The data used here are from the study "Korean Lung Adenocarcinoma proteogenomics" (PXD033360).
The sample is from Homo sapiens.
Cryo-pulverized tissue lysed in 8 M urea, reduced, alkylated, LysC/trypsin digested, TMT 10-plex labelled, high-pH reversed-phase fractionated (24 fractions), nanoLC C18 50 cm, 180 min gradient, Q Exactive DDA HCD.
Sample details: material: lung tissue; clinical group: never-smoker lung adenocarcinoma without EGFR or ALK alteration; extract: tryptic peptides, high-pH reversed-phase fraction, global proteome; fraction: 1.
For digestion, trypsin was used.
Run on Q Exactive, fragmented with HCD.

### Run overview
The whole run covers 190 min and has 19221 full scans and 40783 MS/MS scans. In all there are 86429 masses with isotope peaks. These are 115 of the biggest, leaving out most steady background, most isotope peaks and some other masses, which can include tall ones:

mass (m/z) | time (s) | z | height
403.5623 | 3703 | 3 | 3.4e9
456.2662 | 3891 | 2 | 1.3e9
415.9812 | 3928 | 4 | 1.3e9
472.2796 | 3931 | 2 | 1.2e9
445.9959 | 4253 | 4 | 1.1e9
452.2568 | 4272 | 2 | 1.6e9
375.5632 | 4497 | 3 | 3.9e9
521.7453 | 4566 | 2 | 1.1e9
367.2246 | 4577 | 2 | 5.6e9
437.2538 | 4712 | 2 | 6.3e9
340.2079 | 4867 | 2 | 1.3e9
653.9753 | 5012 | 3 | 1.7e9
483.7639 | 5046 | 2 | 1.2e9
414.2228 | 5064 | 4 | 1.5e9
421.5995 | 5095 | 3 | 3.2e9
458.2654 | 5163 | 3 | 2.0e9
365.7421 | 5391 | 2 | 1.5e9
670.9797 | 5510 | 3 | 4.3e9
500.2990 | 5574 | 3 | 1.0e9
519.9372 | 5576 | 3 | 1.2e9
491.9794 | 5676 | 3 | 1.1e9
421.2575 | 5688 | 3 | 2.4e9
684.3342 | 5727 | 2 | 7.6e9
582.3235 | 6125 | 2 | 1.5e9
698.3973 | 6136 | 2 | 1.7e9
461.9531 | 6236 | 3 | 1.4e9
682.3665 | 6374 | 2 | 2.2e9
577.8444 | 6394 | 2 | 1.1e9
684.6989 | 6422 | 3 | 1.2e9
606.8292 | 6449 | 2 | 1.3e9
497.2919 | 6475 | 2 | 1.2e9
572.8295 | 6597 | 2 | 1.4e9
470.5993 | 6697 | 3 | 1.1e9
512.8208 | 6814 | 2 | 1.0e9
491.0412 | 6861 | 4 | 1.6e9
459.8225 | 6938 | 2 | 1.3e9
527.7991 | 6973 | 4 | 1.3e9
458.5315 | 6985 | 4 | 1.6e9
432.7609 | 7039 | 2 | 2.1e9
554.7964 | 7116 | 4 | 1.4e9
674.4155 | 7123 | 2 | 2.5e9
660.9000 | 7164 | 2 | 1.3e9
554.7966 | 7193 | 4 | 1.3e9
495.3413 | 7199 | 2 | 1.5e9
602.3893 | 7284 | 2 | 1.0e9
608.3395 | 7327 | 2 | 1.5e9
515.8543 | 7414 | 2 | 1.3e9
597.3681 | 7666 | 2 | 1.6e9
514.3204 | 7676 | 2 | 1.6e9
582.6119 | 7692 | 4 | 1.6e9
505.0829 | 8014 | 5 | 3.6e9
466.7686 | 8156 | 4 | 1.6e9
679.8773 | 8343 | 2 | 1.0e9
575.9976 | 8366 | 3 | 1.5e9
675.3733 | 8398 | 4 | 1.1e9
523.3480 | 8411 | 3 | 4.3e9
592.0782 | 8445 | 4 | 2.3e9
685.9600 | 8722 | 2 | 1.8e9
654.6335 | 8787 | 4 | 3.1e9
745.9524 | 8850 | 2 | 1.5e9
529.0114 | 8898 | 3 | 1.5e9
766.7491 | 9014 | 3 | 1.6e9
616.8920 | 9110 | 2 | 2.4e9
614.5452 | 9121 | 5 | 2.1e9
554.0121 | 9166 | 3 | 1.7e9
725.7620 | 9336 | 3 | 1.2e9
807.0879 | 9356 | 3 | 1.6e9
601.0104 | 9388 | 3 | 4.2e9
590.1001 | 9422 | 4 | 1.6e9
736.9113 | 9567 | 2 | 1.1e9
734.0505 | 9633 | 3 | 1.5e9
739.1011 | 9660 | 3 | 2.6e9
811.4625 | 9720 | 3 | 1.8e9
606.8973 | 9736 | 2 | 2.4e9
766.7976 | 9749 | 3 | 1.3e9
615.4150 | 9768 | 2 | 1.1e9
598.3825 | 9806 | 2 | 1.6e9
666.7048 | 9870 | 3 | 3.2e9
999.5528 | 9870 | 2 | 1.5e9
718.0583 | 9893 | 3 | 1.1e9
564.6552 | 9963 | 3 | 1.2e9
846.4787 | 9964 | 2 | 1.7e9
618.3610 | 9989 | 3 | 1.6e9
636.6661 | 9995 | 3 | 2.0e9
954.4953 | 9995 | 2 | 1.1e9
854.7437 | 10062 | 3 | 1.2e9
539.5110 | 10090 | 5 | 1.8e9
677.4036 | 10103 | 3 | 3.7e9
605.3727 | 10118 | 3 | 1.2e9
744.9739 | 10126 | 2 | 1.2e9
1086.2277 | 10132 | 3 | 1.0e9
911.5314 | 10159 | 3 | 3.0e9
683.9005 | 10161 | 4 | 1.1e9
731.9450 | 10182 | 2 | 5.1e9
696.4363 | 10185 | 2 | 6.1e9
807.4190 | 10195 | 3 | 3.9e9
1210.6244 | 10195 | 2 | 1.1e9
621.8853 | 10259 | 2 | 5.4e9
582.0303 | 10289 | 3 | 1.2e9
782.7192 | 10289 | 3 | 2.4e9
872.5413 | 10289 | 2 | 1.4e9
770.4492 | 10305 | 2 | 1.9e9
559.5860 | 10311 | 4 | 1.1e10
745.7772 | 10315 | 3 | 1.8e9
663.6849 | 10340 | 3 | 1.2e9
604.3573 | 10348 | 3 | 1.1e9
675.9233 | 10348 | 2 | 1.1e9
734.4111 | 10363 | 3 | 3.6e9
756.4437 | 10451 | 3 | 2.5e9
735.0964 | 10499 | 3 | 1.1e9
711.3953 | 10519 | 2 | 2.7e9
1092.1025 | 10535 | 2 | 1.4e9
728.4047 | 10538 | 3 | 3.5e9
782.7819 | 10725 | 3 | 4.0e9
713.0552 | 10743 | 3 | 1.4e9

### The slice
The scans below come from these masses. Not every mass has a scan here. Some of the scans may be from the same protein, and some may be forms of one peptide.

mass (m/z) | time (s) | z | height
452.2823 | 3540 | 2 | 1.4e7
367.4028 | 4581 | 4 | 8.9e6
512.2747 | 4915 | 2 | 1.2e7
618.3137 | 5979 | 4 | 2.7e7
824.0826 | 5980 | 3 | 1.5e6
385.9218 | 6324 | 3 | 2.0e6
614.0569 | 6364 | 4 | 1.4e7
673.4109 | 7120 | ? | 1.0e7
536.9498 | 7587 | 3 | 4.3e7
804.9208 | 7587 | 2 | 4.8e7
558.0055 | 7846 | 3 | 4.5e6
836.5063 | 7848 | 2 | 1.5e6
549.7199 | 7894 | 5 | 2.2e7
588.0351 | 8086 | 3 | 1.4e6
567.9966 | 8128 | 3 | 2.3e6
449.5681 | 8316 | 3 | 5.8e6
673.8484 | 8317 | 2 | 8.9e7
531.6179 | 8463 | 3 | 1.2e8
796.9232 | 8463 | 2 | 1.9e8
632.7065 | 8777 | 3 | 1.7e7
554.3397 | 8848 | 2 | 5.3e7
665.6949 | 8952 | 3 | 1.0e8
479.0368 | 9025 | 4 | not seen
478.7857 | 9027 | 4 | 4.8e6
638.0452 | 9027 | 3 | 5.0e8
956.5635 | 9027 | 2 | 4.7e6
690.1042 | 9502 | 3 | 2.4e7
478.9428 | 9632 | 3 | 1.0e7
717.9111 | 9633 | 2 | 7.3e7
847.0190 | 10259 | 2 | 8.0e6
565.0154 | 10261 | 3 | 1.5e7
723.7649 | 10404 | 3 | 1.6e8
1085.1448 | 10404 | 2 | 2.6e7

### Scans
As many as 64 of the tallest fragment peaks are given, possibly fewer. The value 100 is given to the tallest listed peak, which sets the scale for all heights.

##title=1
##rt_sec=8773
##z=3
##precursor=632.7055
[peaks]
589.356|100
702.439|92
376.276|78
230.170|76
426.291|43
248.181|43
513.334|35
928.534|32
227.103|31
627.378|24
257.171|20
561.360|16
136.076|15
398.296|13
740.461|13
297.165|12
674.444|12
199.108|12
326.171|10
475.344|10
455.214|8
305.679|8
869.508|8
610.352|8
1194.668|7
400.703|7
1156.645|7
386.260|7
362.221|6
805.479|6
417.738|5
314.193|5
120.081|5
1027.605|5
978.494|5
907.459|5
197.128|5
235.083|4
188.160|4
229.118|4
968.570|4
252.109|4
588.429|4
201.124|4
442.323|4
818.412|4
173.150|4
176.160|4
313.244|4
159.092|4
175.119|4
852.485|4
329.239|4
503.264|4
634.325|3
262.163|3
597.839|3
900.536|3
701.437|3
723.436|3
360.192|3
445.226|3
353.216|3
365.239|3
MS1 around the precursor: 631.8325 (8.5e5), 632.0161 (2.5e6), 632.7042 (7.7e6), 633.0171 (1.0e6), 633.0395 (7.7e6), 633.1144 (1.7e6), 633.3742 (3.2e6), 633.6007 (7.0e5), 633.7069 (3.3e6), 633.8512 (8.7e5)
What each peak is: Y immonium (136.08), internal PE-CO (199.11), internal EV-CO (201.12), internal PE (227.10), internal EV (229.12), tag ion (230.17), internal NH (252.11), y2 2+ (257.17), y3-NH3 2+ (305.68), y3 2+ (314.19), internal PEV (326.17), y4-NH3 2+ (362.22), y1 (376.28), a2 (398.30), b2 (426.29), internal PEVE (455.21), y2 (513.33), a3 (561.36), b3 (589.36), y8 2+ (597.84), y3-NH3 (610.35), y3 (627.38), a4 (674.44), b4 (702.44), y4-NH3 (723.44), y4 (740.46), y5-NH3 (852.49), y5 (869.51), a6 (900.54), b6 (928.53), y6 (968.57), b7 (1027.61), b8 (1156.65), y8 (1194.67)
Candidate peptides: {"[TMT6plex]-PVYIPEVELNHK[TMT6plex]": "99%"}

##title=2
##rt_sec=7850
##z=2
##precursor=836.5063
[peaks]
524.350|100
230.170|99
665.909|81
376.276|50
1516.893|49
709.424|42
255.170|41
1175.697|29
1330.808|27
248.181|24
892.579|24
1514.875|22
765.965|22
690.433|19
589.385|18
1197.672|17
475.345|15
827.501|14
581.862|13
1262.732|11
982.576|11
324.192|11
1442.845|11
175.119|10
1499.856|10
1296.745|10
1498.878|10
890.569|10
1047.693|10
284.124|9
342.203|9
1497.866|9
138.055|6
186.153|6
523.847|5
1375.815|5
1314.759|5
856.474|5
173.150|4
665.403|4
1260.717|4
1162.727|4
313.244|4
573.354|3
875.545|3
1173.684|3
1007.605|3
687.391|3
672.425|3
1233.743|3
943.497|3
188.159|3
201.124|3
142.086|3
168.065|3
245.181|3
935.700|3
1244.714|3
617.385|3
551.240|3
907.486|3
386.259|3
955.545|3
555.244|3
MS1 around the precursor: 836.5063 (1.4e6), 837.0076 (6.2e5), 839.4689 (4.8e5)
What each peak is: b1 (142.09), internal LS (201.12), tag ion (230.17), b2 (255.17), internal PAD (284.12), b3-H2O (324.19), b3 (342.20), y1 (376.28), y2 (475.35), y5 2+ (524.35), y6-NH3 2+ (573.35), y6 2+ (581.86), y3 (589.39), y7 2+ (617.39), y8 2+ (665.91), y4-H2O (672.43), y4 (690.43), y9 2+ (709.42), y10 2+ (765.97), parent-H2O 2+ (827.50), internal PADK[TMT6plex]TN (856.47), b7 (982.58), y5 (1047.69), y6 (1162.73), b9 (1197.67), b10 (1296.75), y8 (1330.81)
Candidate peptides: {"[Acetyl]-VLSPADK[TMT6plex]TNVK[TMT6plex]": "99%"}

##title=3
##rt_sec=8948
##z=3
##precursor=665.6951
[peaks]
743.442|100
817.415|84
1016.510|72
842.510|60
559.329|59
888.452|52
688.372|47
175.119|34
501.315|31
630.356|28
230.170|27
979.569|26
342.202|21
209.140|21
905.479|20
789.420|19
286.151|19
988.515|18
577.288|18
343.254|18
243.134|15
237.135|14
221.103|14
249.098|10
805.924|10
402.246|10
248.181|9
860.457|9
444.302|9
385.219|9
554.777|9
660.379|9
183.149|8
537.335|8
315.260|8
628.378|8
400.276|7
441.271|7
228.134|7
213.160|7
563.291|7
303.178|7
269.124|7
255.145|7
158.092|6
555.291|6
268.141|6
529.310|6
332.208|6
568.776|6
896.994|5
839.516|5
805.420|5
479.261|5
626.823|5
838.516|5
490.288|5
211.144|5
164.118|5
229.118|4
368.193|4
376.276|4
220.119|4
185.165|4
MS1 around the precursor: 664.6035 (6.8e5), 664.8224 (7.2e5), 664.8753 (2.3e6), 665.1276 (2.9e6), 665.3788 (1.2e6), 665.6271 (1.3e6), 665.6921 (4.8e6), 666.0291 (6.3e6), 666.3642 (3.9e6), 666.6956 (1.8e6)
What each peak is: y1-NH3 (158.09), y1 (175.12), internal VL-CO (185.17), internal HV-CO (209.14), internal VL (213.16), internal VQ (228.13), internal EV (229.12), tag ion (230.17), internal HV (237.14), internal LE (243.13), y2-NH3 (286.15), y2 (303.18), a1 (315.26), internal VLE (342.20), b1 (343.25), y3-NH3 (385.22), y3 (402.25), internal VLEV (441.27), b2 (444.30), internal HVLE (479.26), y8 2+ (490.29), y4 (501.32), b3 (559.33), b8-NH3 2+ (568.78), b8 2+ (577.29), b9 2+ (626.82), y5 (630.36), a4 (660.38), b4 (688.37), y6 (743.44), a5 (789.42), b5 (817.42), y7 (842.51), a6 (860.46), b6 (888.45), y8 (979.57), a7 (988.52), b7 (1016.51)
Candidate peptides: {"[TMT6plex]-LTDEEAQHVLEVVQR": "99%"}

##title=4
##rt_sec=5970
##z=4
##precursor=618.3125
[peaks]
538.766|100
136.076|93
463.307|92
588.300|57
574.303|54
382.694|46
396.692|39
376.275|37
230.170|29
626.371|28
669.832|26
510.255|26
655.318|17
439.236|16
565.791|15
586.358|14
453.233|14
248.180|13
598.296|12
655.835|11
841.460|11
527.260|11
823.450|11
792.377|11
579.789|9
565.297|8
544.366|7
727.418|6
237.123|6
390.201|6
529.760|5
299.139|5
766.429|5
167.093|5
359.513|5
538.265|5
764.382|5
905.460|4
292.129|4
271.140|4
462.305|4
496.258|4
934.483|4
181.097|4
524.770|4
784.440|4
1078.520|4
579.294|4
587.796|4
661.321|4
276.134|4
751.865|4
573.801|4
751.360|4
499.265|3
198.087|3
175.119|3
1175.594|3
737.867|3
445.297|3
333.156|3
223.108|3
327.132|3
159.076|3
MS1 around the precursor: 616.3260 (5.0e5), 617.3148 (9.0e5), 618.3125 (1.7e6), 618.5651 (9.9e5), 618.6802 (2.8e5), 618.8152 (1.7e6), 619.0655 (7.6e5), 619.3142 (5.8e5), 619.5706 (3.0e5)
What each peak is: Y immonium (136.08), internal GT (159.08), tag ion (230.17), internal NGV (271.14), internal YQ (292.13), internal YY-CO (299.14), internal YY (327.13), b8 3+ (359.51), y1 (376.28), b1 (390.20), b5 2+ (396.69), y2-H2O (445.30), b6 2+ (453.23), y2 (463.31), a2 (499.27), b7 2+ (510.26), b2 (527.26), b8-H2O 2+ (529.76), b8 2+ (538.77), b9-H2O 2+ (579.29), b9-NH3 2+ (579.79), b9 2+ (588.30), b3 (598.30), y3 (626.37), b4 (655.32), b10-NH3 2+ (661.32), b10 2+ (669.83), y4 (727.42), b11 2+ (751.36), b11 2+ M+1 (751.87), a5 (764.38), y5-H2O (766.43), y5 (784.44), b5 (792.38), y6-H2O (823.45), y6 (841.46), b6 (905.46), b9 (1175.59)
Candidate peptides: {"[TMT6plex]-C[Carbamidomethyl]HAGHLNGVYYQGGTYSK[TMT6plex]": "99%"}

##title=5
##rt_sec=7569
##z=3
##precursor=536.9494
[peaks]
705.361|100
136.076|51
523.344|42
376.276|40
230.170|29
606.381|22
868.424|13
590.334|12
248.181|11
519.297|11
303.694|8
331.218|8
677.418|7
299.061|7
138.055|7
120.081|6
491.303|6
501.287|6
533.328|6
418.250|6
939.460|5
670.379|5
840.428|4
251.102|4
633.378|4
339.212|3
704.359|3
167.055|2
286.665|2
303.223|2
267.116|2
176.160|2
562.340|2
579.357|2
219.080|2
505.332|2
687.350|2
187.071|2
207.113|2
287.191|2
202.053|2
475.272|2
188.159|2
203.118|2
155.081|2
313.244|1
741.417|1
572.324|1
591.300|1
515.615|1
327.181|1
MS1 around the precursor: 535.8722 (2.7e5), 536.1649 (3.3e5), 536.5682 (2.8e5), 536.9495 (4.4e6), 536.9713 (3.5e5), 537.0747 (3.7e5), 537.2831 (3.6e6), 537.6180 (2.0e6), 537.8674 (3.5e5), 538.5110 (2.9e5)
What each peak is: F immonium (120.08), Y immonium (136.08), internal AD (187.07), internal AM[Oxidation] (219.08), tag ion (230.17), a1 (303.22), y3-NH3 2+ (327.18), b1 (331.22), y1 (376.28), b2 (418.25), a3 (491.30), b3-H2O (501.29), y2-H2O (505.33), parent-CH4SO 3+ (515.62), b3 (519.30), y2 (523.34), a4 (562.34), b4-H2O (572.32), b4 (590.33), y3-CH4SO (606.38), y3 (670.38), y4-CH4SO (677.42), b5-H2O (687.35), b5 (705.36), y4 (741.42), a6 (840.43), b6 (868.42), b7 (939.46)
Candidate peptides: {"[TMT6plex]-TSTADYAM[Oxidation]FK[TMT6plex]": "99%"}

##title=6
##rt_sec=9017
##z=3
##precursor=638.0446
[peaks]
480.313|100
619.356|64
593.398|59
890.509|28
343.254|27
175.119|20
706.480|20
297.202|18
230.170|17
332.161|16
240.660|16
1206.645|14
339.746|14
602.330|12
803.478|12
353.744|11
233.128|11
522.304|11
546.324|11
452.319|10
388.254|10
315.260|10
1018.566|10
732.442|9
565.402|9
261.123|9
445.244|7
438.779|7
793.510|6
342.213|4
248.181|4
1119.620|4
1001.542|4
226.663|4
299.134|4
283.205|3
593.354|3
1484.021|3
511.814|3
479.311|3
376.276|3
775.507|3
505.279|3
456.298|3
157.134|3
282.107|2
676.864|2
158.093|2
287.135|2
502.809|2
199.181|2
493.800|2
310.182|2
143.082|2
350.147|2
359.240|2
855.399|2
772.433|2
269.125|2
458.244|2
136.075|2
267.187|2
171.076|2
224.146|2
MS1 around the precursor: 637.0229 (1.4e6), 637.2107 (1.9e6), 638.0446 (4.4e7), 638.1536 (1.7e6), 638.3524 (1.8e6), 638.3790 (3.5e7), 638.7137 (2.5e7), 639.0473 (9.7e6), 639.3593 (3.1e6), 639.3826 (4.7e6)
What each peak is: Y immonium (136.08), y1-NH3 (158.09), y1 (175.12), tag ion (230.17), internal PY-CO (233.13), b2 2+ (240.66), internal PY (261.12), internal QSA-H2O (269.13), internal QSA (287.14), b3 2+ (297.20), y5 2+ (310.18), a1 (315.26), internal PYA (332.16), y3-NH3 (342.21), b1 (343.25), b4 2+ (353.74), y3 (359.24), b5-H2O 2+ (388.25), b6-H2O 2+ (438.78), internal AIPY (445.24), a2 (452.32), b2 (480.31), b7-H2O 2+ (502.81), y4-NH3 (505.28), b7 2+ (511.81), y4 (522.30), b8-H2O 2+ (546.32), a3 (565.40), b3 (593.40), y5-NH3 (602.33), y5 (619.36), b4 (706.48), y6 (732.44), b5-H2O (775.51), b5 (793.51), y7 (803.48), y8 (890.51), y9-NH3 (1001.54), y9 (1018.57), y10 (1119.62), y11 (1206.65)
Candidate peptides: {"[TMT6plex]-IHLISTQSAIPYALR": "99%"}

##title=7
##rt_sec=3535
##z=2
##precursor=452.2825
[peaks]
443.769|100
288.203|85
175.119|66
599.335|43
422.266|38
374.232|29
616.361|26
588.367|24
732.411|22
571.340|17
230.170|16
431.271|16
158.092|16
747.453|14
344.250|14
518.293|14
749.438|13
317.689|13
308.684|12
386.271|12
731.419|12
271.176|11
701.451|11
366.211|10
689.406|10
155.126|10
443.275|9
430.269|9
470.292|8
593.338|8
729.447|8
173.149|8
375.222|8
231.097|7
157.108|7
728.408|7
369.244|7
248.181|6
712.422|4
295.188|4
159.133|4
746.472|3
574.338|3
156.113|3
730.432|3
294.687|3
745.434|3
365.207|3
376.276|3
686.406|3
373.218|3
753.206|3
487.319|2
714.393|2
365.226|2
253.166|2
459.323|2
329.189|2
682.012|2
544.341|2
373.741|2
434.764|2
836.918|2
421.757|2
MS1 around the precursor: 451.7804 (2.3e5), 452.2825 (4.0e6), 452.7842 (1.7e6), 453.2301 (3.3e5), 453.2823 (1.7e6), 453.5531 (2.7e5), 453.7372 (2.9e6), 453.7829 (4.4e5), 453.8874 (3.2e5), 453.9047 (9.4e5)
What each peak is: none
Candidate peptides: unidentified

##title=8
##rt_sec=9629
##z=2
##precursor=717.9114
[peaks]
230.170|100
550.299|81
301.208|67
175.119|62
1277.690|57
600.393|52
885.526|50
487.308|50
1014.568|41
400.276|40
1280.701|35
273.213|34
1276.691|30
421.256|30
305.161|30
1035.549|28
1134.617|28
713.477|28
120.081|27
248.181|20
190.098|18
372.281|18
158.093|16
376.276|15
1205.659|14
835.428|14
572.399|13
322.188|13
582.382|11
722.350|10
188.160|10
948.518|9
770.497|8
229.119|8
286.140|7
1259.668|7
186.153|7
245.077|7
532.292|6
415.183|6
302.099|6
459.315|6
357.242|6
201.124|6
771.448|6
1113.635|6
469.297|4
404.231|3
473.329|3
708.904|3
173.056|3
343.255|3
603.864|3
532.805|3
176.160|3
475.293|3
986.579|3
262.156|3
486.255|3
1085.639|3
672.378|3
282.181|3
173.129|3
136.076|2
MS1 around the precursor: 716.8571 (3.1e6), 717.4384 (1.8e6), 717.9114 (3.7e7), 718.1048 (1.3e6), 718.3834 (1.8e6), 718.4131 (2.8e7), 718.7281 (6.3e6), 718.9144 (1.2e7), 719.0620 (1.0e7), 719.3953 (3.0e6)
What each peak is: F immonium (120.08), y1-NH3 (158.09), internal GD (173.06), internal SI-CO (173.13), y1 (175.12), internal SI (201.12), internal EV (229.12), tag ion (230.17), internal DE (245.08), a1 (273.21), internal LGD (286.14), b1 (301.21), internal GDE (302.10), y2-NH3 (305.16), y2 (322.19), a2 (372.28), b2 (400.28), y3-NH3 (404.23), internal LGDE (415.18), y3 (421.26), a3 (459.32), b3-H2O (469.30), b3 (487.31), y4-H2O (532.29), y4 (550.30), a4 (572.40), b4-H2O (582.38), b4 (600.39), parent-H2O 2+ (708.90), b5 (713.48), y6 (722.35), b6 (770.50), y7 (835.43), b7 (885.53), y8 (948.52), a8 (986.58), b8 (1014.57), y9 (1035.55), a9 (1085.64), b9 (1113.64), y10 (1134.62)
Candidate peptides: {"[TMT6plex]-AVSILGDEVFR": "99%"}

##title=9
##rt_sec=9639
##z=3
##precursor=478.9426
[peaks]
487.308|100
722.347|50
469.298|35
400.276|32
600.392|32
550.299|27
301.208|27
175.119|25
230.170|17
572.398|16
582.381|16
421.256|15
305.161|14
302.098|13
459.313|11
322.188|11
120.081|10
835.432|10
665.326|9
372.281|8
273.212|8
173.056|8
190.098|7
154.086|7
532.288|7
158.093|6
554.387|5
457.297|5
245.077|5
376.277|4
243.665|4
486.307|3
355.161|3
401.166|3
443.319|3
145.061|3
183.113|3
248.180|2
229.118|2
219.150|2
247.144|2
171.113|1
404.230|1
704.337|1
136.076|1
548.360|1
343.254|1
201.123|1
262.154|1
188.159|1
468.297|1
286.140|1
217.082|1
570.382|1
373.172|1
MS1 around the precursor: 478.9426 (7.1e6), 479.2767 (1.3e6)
Same neutral mass as scan 8, at another charge and at about the same time. Recurring here: scan 8's b3, b4, y1, y2, y3, y4, y6 and y7.
What each peak is: F immonium (120.08), internal GD-CO (145.06), y1-NH3 (158.09), internal LG (171.11), internal GD (173.06), y1 (175.12), internal SI-H2O (183.11), internal SI (201.12), internal DE-CO (217.08), internal VF-CO (219.15), internal EV (229.12), tag ion (230.17), internal DE (245.08), internal VF (247.14), a1 (273.21), internal LGD (286.14), b1 (301.21), internal GDE (302.10), y2-NH3 (305.16), y2 (322.19), a2 (372.28), b2 (400.28), internal GDEV (401.17), y3-NH3 (404.23), y3 (421.26), a3 (459.31), b3-H2O (469.30), b3 (487.31), y4-H2O (532.29), y4 (550.30), a4 (572.40), b4-H2O (582.38), b4 (600.39), y5 (665.33), y6-H2O (704.34), y6 (722.35), y7 (835.43)
Candidate peptides: {"[TMT6plex]-AVSILGDEVFR": "99%"}

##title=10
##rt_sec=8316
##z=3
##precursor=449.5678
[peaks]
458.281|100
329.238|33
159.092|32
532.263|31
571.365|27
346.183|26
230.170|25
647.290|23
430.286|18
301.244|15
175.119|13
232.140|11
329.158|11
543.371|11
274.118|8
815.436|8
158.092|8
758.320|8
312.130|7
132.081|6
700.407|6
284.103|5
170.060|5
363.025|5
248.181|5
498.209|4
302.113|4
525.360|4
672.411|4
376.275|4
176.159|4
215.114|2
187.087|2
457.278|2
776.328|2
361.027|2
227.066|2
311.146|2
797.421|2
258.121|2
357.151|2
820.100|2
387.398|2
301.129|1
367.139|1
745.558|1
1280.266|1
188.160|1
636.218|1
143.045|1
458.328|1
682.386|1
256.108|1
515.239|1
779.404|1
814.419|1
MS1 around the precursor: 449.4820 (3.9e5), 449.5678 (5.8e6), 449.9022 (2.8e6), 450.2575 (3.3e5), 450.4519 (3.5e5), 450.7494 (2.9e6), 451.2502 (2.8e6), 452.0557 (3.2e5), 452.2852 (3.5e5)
What each peak is: y1-NH3 (158.09), W immonium (159.09), y1 (175.12), y2-NH3 (215.11), tag ion (230.17), y2 (232.14), y4-NH3 2+ (258.12), internal DW-CO (274.12), internal WN (301.13), a1 (301.24), internal DW (302.11), y3-NH3 (329.16), b1 (329.24), y3 (346.18), a2 (430.29), b2 (458.28), y4-NH3 (515.24), y4 (532.26), a3 (543.37), b3 (571.37), y5 (647.29), a4 (672.41), b4 (700.41), y6-H2O (758.32), y6 (776.33), b5-H2O (797.42), b5 (815.44)
Candidate peptides: {"[TMT6plex]-VELEDWNGR": "99%"}

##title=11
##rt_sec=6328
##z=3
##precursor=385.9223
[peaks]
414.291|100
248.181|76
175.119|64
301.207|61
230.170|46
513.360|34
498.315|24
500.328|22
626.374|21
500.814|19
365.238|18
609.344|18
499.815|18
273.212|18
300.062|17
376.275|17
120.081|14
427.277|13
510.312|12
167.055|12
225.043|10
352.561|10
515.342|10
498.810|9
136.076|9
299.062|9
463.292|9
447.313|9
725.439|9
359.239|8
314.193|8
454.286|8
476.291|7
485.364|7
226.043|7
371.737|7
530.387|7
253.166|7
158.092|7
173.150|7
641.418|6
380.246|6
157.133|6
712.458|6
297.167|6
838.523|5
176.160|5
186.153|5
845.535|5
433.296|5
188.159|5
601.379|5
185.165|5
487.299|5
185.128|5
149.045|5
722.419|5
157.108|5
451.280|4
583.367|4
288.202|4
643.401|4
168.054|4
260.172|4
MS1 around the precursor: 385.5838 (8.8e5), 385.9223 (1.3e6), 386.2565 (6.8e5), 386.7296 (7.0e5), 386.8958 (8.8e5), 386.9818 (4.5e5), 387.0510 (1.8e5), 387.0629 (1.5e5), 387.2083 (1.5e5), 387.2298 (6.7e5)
What each peak is: y1-H2O (157.11), internal AL-CO (157.13), y1-NH3 (158.09), y1 (175.12), internal AL (185.13), tag ion (230.17), a1 (273.21), b1 (301.21), y2-NH3 (314.19), y6 2+ (371.74), parent-NH3 3+ (380.25), b2 (414.29), y3-NH3 (427.28), a3 (485.36), y4-NH3 (498.32), b3 (513.36), y4 (515.34), y5-NH3 (626.37), b4 (641.42), y5 (643.40), b5 (712.46), y6-NH3 (725.44), y7-NH3 (838.52)
Candidate peptides: {"[TMT6plex]-ALVQALRR": "99%"}

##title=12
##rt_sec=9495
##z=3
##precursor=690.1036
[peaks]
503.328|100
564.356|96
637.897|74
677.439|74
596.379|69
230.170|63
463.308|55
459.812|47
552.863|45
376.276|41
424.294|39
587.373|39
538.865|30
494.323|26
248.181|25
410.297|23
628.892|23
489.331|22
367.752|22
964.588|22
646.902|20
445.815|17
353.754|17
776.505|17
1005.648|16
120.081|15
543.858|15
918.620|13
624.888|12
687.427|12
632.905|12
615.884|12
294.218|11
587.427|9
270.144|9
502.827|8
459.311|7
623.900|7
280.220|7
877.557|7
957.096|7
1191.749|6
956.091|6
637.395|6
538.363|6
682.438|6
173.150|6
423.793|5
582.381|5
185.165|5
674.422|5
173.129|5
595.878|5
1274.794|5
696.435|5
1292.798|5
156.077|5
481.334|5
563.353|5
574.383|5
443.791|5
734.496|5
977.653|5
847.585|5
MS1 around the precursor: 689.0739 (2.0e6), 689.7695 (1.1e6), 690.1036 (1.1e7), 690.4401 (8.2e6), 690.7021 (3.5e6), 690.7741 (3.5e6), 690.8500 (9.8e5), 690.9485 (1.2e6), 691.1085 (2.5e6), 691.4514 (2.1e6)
What each peak is: F immonium (120.08), tag ion (230.17), b1 2+ (294.22), b2 2+ (367.75), y1 (376.28), b3 2+ (424.29), b4 2+ (459.81), y2 (463.31), b5-H2O 2+ (494.32), b5 2+ (503.33), b6-H2O 2+ (543.86), b6 2+ (552.86), y3 (564.36), b7-H2O 2+ (587.37), b1 (587.43), b7 2+ (596.38), b8-H2O 2+ (637.90), b8 2+ (646.90), y4 (677.44), b9-H2O 2+ (687.43), b9 2+ (696.44), b2 (734.50), y5 (776.51), b3 (847.59), y6 (877.56), b4 (918.62), y7 (964.59), a5 (977.65), b5 (1005.65), b7 (1191.75), b8-H2O (1274.79), b8 (1292.80)
Candidate peptides: {"[TMT6plex]-K[TMT6plex]FLASVSTVLTSK[TMT6plex]": "99%"}

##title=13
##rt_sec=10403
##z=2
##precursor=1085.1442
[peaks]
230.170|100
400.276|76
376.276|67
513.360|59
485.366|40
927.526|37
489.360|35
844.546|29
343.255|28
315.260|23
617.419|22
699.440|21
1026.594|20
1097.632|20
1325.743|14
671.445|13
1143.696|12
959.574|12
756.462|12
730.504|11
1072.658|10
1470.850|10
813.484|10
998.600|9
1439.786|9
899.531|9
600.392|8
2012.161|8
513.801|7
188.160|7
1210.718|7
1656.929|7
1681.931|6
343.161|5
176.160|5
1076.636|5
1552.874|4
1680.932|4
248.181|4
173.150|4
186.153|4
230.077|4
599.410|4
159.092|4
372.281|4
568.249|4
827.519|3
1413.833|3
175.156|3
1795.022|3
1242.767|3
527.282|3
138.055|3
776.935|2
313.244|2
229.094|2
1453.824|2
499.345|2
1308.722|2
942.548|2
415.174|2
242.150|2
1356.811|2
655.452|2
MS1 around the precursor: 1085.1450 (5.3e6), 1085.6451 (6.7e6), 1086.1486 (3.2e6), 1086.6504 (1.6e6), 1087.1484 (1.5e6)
What each peak is: W immonium (159.09), internal GGN (229.09), internal DN (230.08), tag ion (230.17), internal LQ (242.15), a1 (315.26), internal LDN (343.16), b1 (343.26), a2 (372.28), y1 (376.28), b2 (400.28), internal WGGN (415.17), a3 (485.37), y2 (489.36), b3 (513.36), y3-H2O (599.41), y3-NH3 (600.39), y3 (617.42), a4 (671.45), b4 (699.44), y4 (730.50), b5 (756.46), b6 (813.48), y5-NH3 (827.52), y5 (844.55), a7 (899.53), b7 (927.53), y6-NH3 (942.55), y6 (959.57), a8 (998.60), b8 (1026.59), y7 (1072.66), parent-NH3 2+ (1076.64), b9 (1097.63), y8 (1143.70), b10 (1210.72), y9 (1242.77), b11-NH3 (1308.72), b11 (1325.74), y10 (1356.81), y11 (1413.83), b12 (1439.79), y12-NH3 (1453.82), y12 (1470.85), b13 (1552.87), y13 (1656.93), b14 (1680.93), b14 M+1 (1681.93)
Candidate peptides: {"[TMT6plex]-LGIWGGNVALDNLQIK[TMT6plex]": "99%"}

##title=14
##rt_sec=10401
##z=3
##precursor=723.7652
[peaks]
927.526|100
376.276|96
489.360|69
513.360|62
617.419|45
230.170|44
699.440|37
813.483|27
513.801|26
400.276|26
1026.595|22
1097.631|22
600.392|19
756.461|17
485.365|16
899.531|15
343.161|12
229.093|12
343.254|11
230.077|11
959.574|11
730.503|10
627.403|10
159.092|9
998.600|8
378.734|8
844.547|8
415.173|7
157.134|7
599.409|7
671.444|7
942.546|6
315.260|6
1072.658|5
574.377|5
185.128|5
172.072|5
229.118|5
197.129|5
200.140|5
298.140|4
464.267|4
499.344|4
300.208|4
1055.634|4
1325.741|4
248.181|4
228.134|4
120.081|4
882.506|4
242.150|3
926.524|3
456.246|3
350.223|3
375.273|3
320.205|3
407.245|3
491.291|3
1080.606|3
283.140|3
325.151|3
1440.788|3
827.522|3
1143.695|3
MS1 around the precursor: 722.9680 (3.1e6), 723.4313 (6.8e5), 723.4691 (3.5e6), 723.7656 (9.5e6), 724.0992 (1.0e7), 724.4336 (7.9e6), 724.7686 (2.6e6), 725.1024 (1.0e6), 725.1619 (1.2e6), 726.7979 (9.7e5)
The same neutral mass as scan 13, at another charge and at about the same time. Shared peaks include that scan's y1, y2, y3, y4, y5, y6, y7 and y8.
What each peak is: internal AL-CO (157.13), W immonium (159.09), internal GN (172.07), internal AL (185.13), internal NL-CO (200.14), internal NL (228.13), internal GGN (229.09), internal LD (229.12), internal DN (230.08), tag ion (230.17), internal LQ (242.15), a1 (315.26), internal LDN (343.16), b1 (343.25), y1 (376.28), b2 (400.28), internal WGGN (415.17), internal LDNL (456.25), a3 (485.37), y2 (489.36), b3 (513.36), y3-H2O (599.41), y3-NH3 (600.39), y3 (617.42), a4 (671.44), b4 (699.44), y4 (730.50), b5 (756.46), b6 (813.48), y5-NH3 (827.52), y5 (844.55), a7 (899.53), b7 (927.53), y6-NH3 (942.55), y6 (959.57), a8 (998.60), b8 (1026.60), y7-NH3 (1055.63), y7 (1072.66), b9-NH3 (1080.61), b9 (1097.63), y8 (1143.70), b11 (1325.74)
Candidate peptides: {"[TMT6plex]-LGIWGGNVALDNLQIK[TMT6plex]": "99%"}

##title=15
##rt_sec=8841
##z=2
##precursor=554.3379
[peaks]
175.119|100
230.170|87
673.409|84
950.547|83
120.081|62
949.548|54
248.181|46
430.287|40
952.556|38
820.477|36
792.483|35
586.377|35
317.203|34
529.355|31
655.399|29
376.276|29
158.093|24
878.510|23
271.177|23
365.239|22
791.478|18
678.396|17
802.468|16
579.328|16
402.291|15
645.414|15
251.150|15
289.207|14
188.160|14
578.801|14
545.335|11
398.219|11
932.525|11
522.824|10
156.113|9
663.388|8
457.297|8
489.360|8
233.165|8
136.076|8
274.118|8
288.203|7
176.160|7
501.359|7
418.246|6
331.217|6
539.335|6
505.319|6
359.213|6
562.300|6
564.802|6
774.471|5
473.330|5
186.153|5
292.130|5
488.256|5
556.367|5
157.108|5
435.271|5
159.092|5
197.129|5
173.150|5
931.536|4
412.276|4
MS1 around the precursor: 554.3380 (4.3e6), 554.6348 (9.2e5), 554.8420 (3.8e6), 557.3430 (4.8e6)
What each peak is: F immonium (120.08), y1-H2O (157.11), y1-NH3 (158.09), y1 (175.12), tag ion (230.17), y2-NH3 (271.18), internal GSF-H2O (274.12), y2 (288.20), a1 (289.21), internal GSF (292.13), b1 (317.20), a2 (402.29), b2-H2O (412.28), y3-NH3 (418.25), b2 (430.29), y3 (435.27), a3 (501.36), b3 (529.36), parent-H2O 2+ (545.34), y5-NH3 (562.30), y5 (579.33), b4 (586.38), a5 (645.41), b5-H2O (655.40), b5 (673.41), y6 (678.40), y7 (791.48), a6 (792.48), b6-H2O (802.47), b6 (820.48)
Candidate peptides: {"[TMT6plex]-SLVGSFIR": "99%"}

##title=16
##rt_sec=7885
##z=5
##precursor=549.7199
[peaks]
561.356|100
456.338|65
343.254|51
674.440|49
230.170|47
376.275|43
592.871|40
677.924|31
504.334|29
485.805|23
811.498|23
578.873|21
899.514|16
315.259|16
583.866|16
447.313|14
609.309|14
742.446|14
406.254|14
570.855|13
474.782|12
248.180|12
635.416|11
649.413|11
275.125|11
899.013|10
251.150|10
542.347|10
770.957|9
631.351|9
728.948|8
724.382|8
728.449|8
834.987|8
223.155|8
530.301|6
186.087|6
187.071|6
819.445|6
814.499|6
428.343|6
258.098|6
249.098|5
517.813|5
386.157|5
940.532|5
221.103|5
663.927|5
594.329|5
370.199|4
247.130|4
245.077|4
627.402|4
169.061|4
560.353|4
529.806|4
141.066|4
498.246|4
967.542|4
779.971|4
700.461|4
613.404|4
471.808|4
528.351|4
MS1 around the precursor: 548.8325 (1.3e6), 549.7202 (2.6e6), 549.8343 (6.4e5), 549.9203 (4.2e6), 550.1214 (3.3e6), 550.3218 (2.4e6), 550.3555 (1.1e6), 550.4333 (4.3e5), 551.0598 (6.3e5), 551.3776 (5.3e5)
What each peak is: internal GE-H2O (169.06), internal GQ (186.09), internal GE (187.07), internal HL-CO (223.16), tag ion (230.17), internal HH-CO (247.13), internal HL (251.15), internal HH (275.13), a1 (315.26), b1 (343.25), y1 (376.28), y6 2+ (406.25), a2 (428.34), y2 (447.31), b2 (456.34), y7 2+ (474.78), b6 2+ (485.81), y3 (504.33), y8-NH3 2+ (530.30), b7 2+ (542.35), y4 (561.36), b8-H2O 2+ (583.87), b8 2+ (592.87), y9-NH3 2+ (594.33), y10 2+ (631.35), b9 2+ (649.41), y5 (674.44), b10 2+ (677.92), b4 (700.46), y12 2+ (724.38), b11 2+ (742.45), b12 2+ (770.96), y6 (811.50), b5 (814.50), b13 2+ (834.99), b14 2+ (899.01), b14 2+ M+1 (899.51), b15 2+ (967.54)
Candidate peptides: {"[TMT6plex]-IIPFNRLTIGEGQQHHLGGAK[TMT6plex]": "99%"}

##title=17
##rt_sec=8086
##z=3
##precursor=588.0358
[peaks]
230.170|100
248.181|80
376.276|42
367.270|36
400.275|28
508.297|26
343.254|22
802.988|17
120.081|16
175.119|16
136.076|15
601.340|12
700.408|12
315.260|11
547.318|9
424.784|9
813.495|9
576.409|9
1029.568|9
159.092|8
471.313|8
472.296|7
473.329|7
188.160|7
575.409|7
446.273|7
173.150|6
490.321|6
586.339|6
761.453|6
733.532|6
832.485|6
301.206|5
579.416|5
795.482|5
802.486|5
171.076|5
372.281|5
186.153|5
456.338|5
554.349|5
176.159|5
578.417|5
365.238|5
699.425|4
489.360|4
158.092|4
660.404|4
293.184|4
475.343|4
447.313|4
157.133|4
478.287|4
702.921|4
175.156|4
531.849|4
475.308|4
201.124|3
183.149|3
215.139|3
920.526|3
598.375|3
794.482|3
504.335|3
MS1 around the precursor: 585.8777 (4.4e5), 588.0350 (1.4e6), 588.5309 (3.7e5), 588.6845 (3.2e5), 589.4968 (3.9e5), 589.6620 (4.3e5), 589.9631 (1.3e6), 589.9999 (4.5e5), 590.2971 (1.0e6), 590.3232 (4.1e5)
What each peak is: tag ion (230.17), a1 (315.26), b1 (343.25), y2 2+ (367.27), y1 (376.28), y3 2+ (424.78), b2 (472.30), y4 2+ (475.31), y5 2+ (531.85), b3 (601.34), b4 (700.41), y2 (733.53), b5-H2O (795.48), b5 (813.50), b7 (1029.57)
Candidate peptides: {"[TMT6plex]-LEEVLTN[Deamidated]K[TMT6plex]K[TMT6plex]": "99%"}

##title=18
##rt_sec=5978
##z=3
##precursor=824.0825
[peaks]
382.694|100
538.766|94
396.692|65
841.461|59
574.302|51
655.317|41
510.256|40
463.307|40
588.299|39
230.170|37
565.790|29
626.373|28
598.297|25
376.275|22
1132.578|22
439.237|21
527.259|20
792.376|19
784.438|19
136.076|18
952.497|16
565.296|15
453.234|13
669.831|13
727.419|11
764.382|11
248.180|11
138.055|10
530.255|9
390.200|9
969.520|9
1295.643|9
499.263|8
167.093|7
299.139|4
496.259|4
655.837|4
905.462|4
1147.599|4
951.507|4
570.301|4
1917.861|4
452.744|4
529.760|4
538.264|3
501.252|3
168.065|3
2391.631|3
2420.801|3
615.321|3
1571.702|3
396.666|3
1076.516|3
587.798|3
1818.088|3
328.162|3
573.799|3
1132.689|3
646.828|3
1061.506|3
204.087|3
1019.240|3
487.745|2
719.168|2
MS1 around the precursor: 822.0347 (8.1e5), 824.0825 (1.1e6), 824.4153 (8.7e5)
Same neutral mass as scan 4, at another charge and at about the same time. Shared peaks include that scan's b9 2+, b10 2+, y1, y2, y3, y4, y5 and y6.
What each peak is: Y immonium (136.08), tag ion (230.17), b4 2+ (328.16), y1 (376.28), b1 (390.20), b5 2+ (396.69), b6 2+ (453.23), y2 (463.31), a2 (499.26), b7-H2O 2+ (501.25), b7 2+ (510.26), b2 (527.26), b8-H2O 2+ (529.76), b8-NH3 2+ (530.26), b8 2+ (538.77), a3 (570.30), b9 2+ (588.30), b3 (598.30), y3 (626.37), b4 (655.32), b10 2+ (669.83), y4 (727.42), a5 (764.38), y5 (784.44), b5 (792.38), y6 (841.46), b6 (905.46), y7-H2O (951.51), y7-NH3 (952.50), y7 (969.52), b8 (1076.52), y8 (1132.58), y9 (1295.64)
Candidate peptides: {"[TMT6plex]-C[Carbamidomethyl]HAGHLNGVYYQGGTYSK[TMT6plex]": "99%"}

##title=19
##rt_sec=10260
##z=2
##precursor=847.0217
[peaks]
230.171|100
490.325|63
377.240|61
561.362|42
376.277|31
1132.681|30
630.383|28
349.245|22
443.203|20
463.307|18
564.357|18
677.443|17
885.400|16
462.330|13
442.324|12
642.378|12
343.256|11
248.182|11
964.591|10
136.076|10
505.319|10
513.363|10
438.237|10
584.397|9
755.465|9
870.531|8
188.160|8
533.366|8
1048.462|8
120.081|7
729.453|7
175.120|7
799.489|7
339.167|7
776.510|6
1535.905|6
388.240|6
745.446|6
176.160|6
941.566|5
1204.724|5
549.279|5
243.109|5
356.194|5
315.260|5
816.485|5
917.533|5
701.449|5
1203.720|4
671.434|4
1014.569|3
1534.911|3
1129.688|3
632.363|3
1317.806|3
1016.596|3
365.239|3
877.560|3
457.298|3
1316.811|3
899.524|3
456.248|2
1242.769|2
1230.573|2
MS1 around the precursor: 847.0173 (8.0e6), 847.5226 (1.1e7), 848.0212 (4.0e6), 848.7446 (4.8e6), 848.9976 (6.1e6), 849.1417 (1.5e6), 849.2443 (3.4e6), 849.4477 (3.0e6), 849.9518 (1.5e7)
Relative to scan 12, the neutral mass is about 375.26 Da lighter. Recurring here: scan 12's y1, y2, y3, y4, y5, y6 and y7. Moved by the same mass: scan 12's b5 to 630.38 (b4 here), b7 to 816.49 (b6 here), b8 to 917.53 (b7 here).
What each peak is: F immonium (120.08), tag ion (230.17), a1 (349.25), y1 (376.28), b1 (377.24), a2 (462.33), y2 (463.31), b2 (490.33), a3 (533.37), b3 (561.36), y3 (564.36), b4 (630.38), y4 (677.44), b5 (729.45), y5 (776.51), b6 (816.49), y6 (877.56), b7-H2O (899.52), b7 (917.53), y7 (964.59), b8 (1016.60), b9 (1129.69), y9 (1132.68), y10 (1203.72), y10 M+1 (1204.72), y11 (1316.81), y11 M+1 (1317.81)
Candidate peptides: {"[TMT6plex]-FLAS[Dehydrated]VSTVLTSK[TMT6plex]": "90%"}

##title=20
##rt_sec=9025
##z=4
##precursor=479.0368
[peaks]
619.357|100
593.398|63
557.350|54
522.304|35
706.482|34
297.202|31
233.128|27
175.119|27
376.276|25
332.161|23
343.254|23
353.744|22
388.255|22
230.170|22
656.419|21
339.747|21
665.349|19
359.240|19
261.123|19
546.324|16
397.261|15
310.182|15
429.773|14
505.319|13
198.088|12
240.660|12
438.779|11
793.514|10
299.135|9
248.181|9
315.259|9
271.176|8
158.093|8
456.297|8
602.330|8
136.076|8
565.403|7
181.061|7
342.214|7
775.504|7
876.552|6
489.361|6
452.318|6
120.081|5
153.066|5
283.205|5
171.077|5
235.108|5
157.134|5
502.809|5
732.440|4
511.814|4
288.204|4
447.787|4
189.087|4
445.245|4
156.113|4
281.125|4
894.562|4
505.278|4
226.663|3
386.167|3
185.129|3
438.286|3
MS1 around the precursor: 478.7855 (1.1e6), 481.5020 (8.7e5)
What each peak is: Y immonium (136.08), internal AI-CO (157.13), y1-NH3 (158.09), internal ST-H2O (171.08), y1 (175.12), internal AI (185.13), internal ST (189.09), tag ion (230.17), internal PY-CO (233.13), internal YA (235.11), b2 2+ (240.66), internal PY (261.12), y2-NH3 (271.18), y2 (288.20), b3 2+ (297.20), y5 2+ (310.18), a1 (315.26), internal PYA (332.16), y3-NH3 (342.21), b1 (343.25), b4 2+ (353.74), y3 (359.24), b5-H2O 2+ (388.26), b5 2+ (397.26), b6-H2O 2+ (438.78), internal AIPY (445.25), b6 2+ (447.79), a2 (452.32), b7-H2O 2+ (502.81), y4-NH3 (505.28), b7 2+ (511.81), y4 (522.30), b8-H2O 2+ (546.32), a3 (565.40), b3 (593.40), y5-NH3 (602.33), y5 (619.36), b4 (706.48), y6 (732.44), b5-H2O (775.50), b5 (793.51), b6-H2O (876.55), b6 (894.56)
Candidate peptides: {"[TMT6plex]-IHLISTQSAIPYALR with an M+1 precursor": "99%"}

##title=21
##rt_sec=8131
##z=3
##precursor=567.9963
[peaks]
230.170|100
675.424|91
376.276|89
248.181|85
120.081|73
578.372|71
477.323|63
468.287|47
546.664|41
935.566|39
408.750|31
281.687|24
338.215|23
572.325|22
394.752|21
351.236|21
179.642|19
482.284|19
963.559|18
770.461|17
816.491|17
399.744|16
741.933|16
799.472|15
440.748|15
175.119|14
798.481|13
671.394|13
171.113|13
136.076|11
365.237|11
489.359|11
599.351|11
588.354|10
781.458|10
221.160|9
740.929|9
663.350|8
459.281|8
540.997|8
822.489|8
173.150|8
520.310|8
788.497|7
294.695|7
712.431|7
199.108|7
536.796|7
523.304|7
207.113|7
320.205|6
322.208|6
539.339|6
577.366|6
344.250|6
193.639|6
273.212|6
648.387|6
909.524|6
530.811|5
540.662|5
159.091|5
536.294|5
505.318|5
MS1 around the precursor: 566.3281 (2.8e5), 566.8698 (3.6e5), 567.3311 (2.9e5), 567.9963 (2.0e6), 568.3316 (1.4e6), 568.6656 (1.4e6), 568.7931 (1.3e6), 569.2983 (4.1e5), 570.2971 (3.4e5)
What each peak is: F immonium (120.08), b1 2+ (193.64), tag ion (230.17), y4 2+ (338.22), y1 (376.28), b5 2+ (440.75), y2 (477.32), parent-CH4SO 3+ (546.66), y3 (578.37), b3-NH3 (663.35), y4 (675.42), b5-CH4SO (816.49), y5 (822.49), y6 (909.52), b6-CH4SO (963.56)
Candidate peptides: {"[TMT6plex]-RM[Oxidation]FLSFPTTK[TMT6plex]": "99%"}

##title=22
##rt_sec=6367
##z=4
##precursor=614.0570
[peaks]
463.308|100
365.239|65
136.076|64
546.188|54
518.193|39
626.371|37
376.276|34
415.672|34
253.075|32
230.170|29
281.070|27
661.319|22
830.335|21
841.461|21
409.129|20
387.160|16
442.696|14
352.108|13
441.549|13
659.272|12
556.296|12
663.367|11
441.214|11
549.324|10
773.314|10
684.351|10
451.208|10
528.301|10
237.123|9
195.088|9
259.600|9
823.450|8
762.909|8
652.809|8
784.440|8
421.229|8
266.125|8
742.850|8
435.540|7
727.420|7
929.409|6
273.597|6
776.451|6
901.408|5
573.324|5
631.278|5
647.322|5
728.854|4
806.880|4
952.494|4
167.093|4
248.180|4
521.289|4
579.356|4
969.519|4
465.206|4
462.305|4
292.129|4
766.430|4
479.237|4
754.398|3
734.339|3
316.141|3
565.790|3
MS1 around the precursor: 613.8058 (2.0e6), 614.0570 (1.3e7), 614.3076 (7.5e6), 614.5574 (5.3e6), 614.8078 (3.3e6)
What each peak is: Y immonium (136.08), tag ion (230.17), internal HAG (266.13), y1 (376.28), b10 3+ (441.21), b10 3+ M+1 (441.55), y2 (463.31), y3 (626.37), b10-NH3 2+ (652.81), b10 2+ (661.32), y4 (727.42), b11-NH3 2+ (734.34), b11 2+ (742.85), y5-H2O (766.43), y5 (784.44), b12 2+ (806.88), y6-H2O (823.45), y6 (841.46), y7-NH3 (952.49), y7 (969.52)
Candidate peptides: {"[TMT6plex]-C[Carbamidomethyl]HAGHLN[Ammonia-loss]GVYYQGGTYSK[TMT6plex]": "35%"}

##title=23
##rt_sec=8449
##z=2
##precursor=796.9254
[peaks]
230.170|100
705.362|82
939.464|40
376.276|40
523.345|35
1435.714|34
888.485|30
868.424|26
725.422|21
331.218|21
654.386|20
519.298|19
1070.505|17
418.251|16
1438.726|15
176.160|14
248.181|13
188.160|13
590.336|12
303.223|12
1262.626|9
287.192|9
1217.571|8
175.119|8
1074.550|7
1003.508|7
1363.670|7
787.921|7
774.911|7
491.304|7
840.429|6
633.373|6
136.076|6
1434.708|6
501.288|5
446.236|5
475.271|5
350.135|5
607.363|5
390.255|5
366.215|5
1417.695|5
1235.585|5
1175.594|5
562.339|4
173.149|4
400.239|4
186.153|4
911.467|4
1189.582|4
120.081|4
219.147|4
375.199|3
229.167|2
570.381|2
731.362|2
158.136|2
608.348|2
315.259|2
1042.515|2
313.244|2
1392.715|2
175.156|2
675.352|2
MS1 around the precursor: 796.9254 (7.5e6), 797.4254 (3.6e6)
Compared with scan 5, the neutral mass is about 15.99 Da lighter. Shared peaks include that scan's b2, b3, b4, b5, b6, b7, y1 and y2. Shifted by that mass: scan 5's y3 to 654.39, y4 to 725.42.
What each peak is: F immonium (120.08), Y immonium (136.08), tag ion (230.17), a1 (303.22), b1 (331.22), internal ADY (350.14), y1 (376.28), a2 (390.26), b2-H2O (400.24), b2 (418.25), a3 (491.30), b3-H2O (501.29), b3 (519.30), y2 (523.35), a4 (562.34), b4 (590.34), y3 (654.39), b5 (705.36), y4 (725.42), parent-H2O 2+ (787.92), a6 (840.43), b6 (868.42), y5 (888.49), a7 (911.47), b7 (939.46), y6 (1003.51), a8 (1042.52), b8 (1070.51), y7 (1074.55), y8 (1175.59), a9 (1189.58), b9 (1217.57), y9 (1262.63)
Candidate peptides: {"[TMT6plex]-TSTADYAMFK[TMT6plex]": "99%"}

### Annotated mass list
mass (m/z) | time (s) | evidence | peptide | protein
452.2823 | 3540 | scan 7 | unlabelled | -
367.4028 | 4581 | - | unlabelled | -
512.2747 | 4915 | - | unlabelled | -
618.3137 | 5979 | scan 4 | [TMT6plex]-C[Carbamidomethyl]HAGHLNGVYYQGGTYSK[TMT6plex] | FGG
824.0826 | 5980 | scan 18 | [TMT6plex]-C[Carbamidomethyl]HAGHLNGVYYQGGTYSK[TMT6plex] | FGG
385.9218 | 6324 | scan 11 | [TMT6plex]-ALVQALRR | PNPLA8
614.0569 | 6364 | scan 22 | [TMT6plex]-C[Carbamidomethyl]HAGHLN[Ammonia-loss]GVYYQGGTYSK[TMT6plex] (only a guess) | FGG, if the peptide is right
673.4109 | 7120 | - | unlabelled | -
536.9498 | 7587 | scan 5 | [TMT6plex]-TSTADYAM[Oxidation]FK[TMT6plex] | FGG
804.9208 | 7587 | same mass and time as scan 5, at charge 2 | [TMT6plex]-TSTADYAM[Oxidation]FK[TMT6plex] | FGG
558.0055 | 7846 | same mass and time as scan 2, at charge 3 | [Acetyl]-VLSPADK[TMT6plex]TNVK[TMT6plex] | HBA1 (or a close relative)
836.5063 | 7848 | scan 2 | [Acetyl]-VLSPADK[TMT6plex]TNVK[TMT6plex] | HBA1 (or a close relative)
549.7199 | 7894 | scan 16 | [TMT6plex]-IIPFNRLTIGEGQQHHLGGAK[TMT6plex] | FGG
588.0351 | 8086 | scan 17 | [TMT6plex]-LEEVLTN[Deamidated]K[TMT6plex]K[TMT6plex] | GSTO1
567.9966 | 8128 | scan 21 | [TMT6plex]-RM[Oxidation]FLSFPTTK[TMT6plex] | HBA1 (or a close relative)
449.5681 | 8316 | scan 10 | [TMT6plex]-VELEDWNGR | FGG
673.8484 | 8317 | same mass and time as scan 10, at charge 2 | [TMT6plex]-VELEDWNGR | FGG
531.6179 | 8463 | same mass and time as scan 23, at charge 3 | [TMT6plex]-TSTADYAMFK[TMT6plex] | FGG
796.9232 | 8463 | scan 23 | [TMT6plex]-TSTADYAMFK[TMT6plex] | FGG
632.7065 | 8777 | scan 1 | [TMT6plex]-PVYIPEVELNHK[TMT6plex] | TRIM25
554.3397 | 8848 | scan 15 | [TMT6plex]-SLVGSFIR | GSTO1
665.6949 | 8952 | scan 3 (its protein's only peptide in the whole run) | [TMT6plex]-LTDEEAQHVLEVVQR | MLPH (rests on one peptide)
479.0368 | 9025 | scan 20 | [TMT6plex]-IHLISTQSAIPYALR with an M+1 precursor | FGG
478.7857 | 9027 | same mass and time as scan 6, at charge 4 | [TMT6plex]-IHLISTQSAIPYALR | FGG
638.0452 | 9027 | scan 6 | [TMT6plex]-IHLISTQSAIPYALR | FGG
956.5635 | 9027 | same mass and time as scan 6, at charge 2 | [TMT6plex]-IHLISTQSAIPYALR | FGG
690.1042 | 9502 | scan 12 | [TMT6plex]-K[TMT6plex]FLASVSTVLTSK[TMT6plex] | HBA1 (or a close relative)
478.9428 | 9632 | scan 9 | [TMT6plex]-AVSILGDEVFR | VPS13C
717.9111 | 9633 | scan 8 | [TMT6plex]-AVSILGDEVFR | VPS13C
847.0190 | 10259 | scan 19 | [TMT6plex]-FLAS[Dehydrated]VSTVLTSK[TMT6plex] | HBA1 (or a close relative)
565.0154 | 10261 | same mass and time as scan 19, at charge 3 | [TMT6plex]-FLAS[Dehydrated]VSTVLTSK[TMT6plex] | HBA1 (or a close relative)
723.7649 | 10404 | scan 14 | [TMT6plex]-LGIWGGNVALDNLQIK[TMT6plex] | VPS13C
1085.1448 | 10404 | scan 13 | [TMT6plex]-LGIWGGNVALDNLQIK[TMT6plex] | VPS13C

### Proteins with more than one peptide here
- Scans 2, 12, 19 and 21: 4 peptides of Hemoglobin subunit alpha (HBA1, P69905). These scans cover residues 2-12, 32-41 and 128-140 of its 142 residues.
- Scans 4, 5, 6, 10, 16, 18, 20 and 23: 5 peptides of Fibrinogen gamma chain (FGG, P02679). These scans cover residues 259-292, 365-382 and 412-432 of its 453 residues. Scan 22 may belong here too.
- Scans 8, 9, 13 and 14: 2 peptides of Intermembrane lipid transfer protein VPS13C (VPS13C, Q709C8). These scans cover residues 29-44 and 1661-1671 of its 3753 residues.
- Scans 15 and 17: 2 peptides of Glutathione S-transferase omega-1 (GSTO1, P78417). These scans cover residues 125-132 and 153-161 of its 241 residues.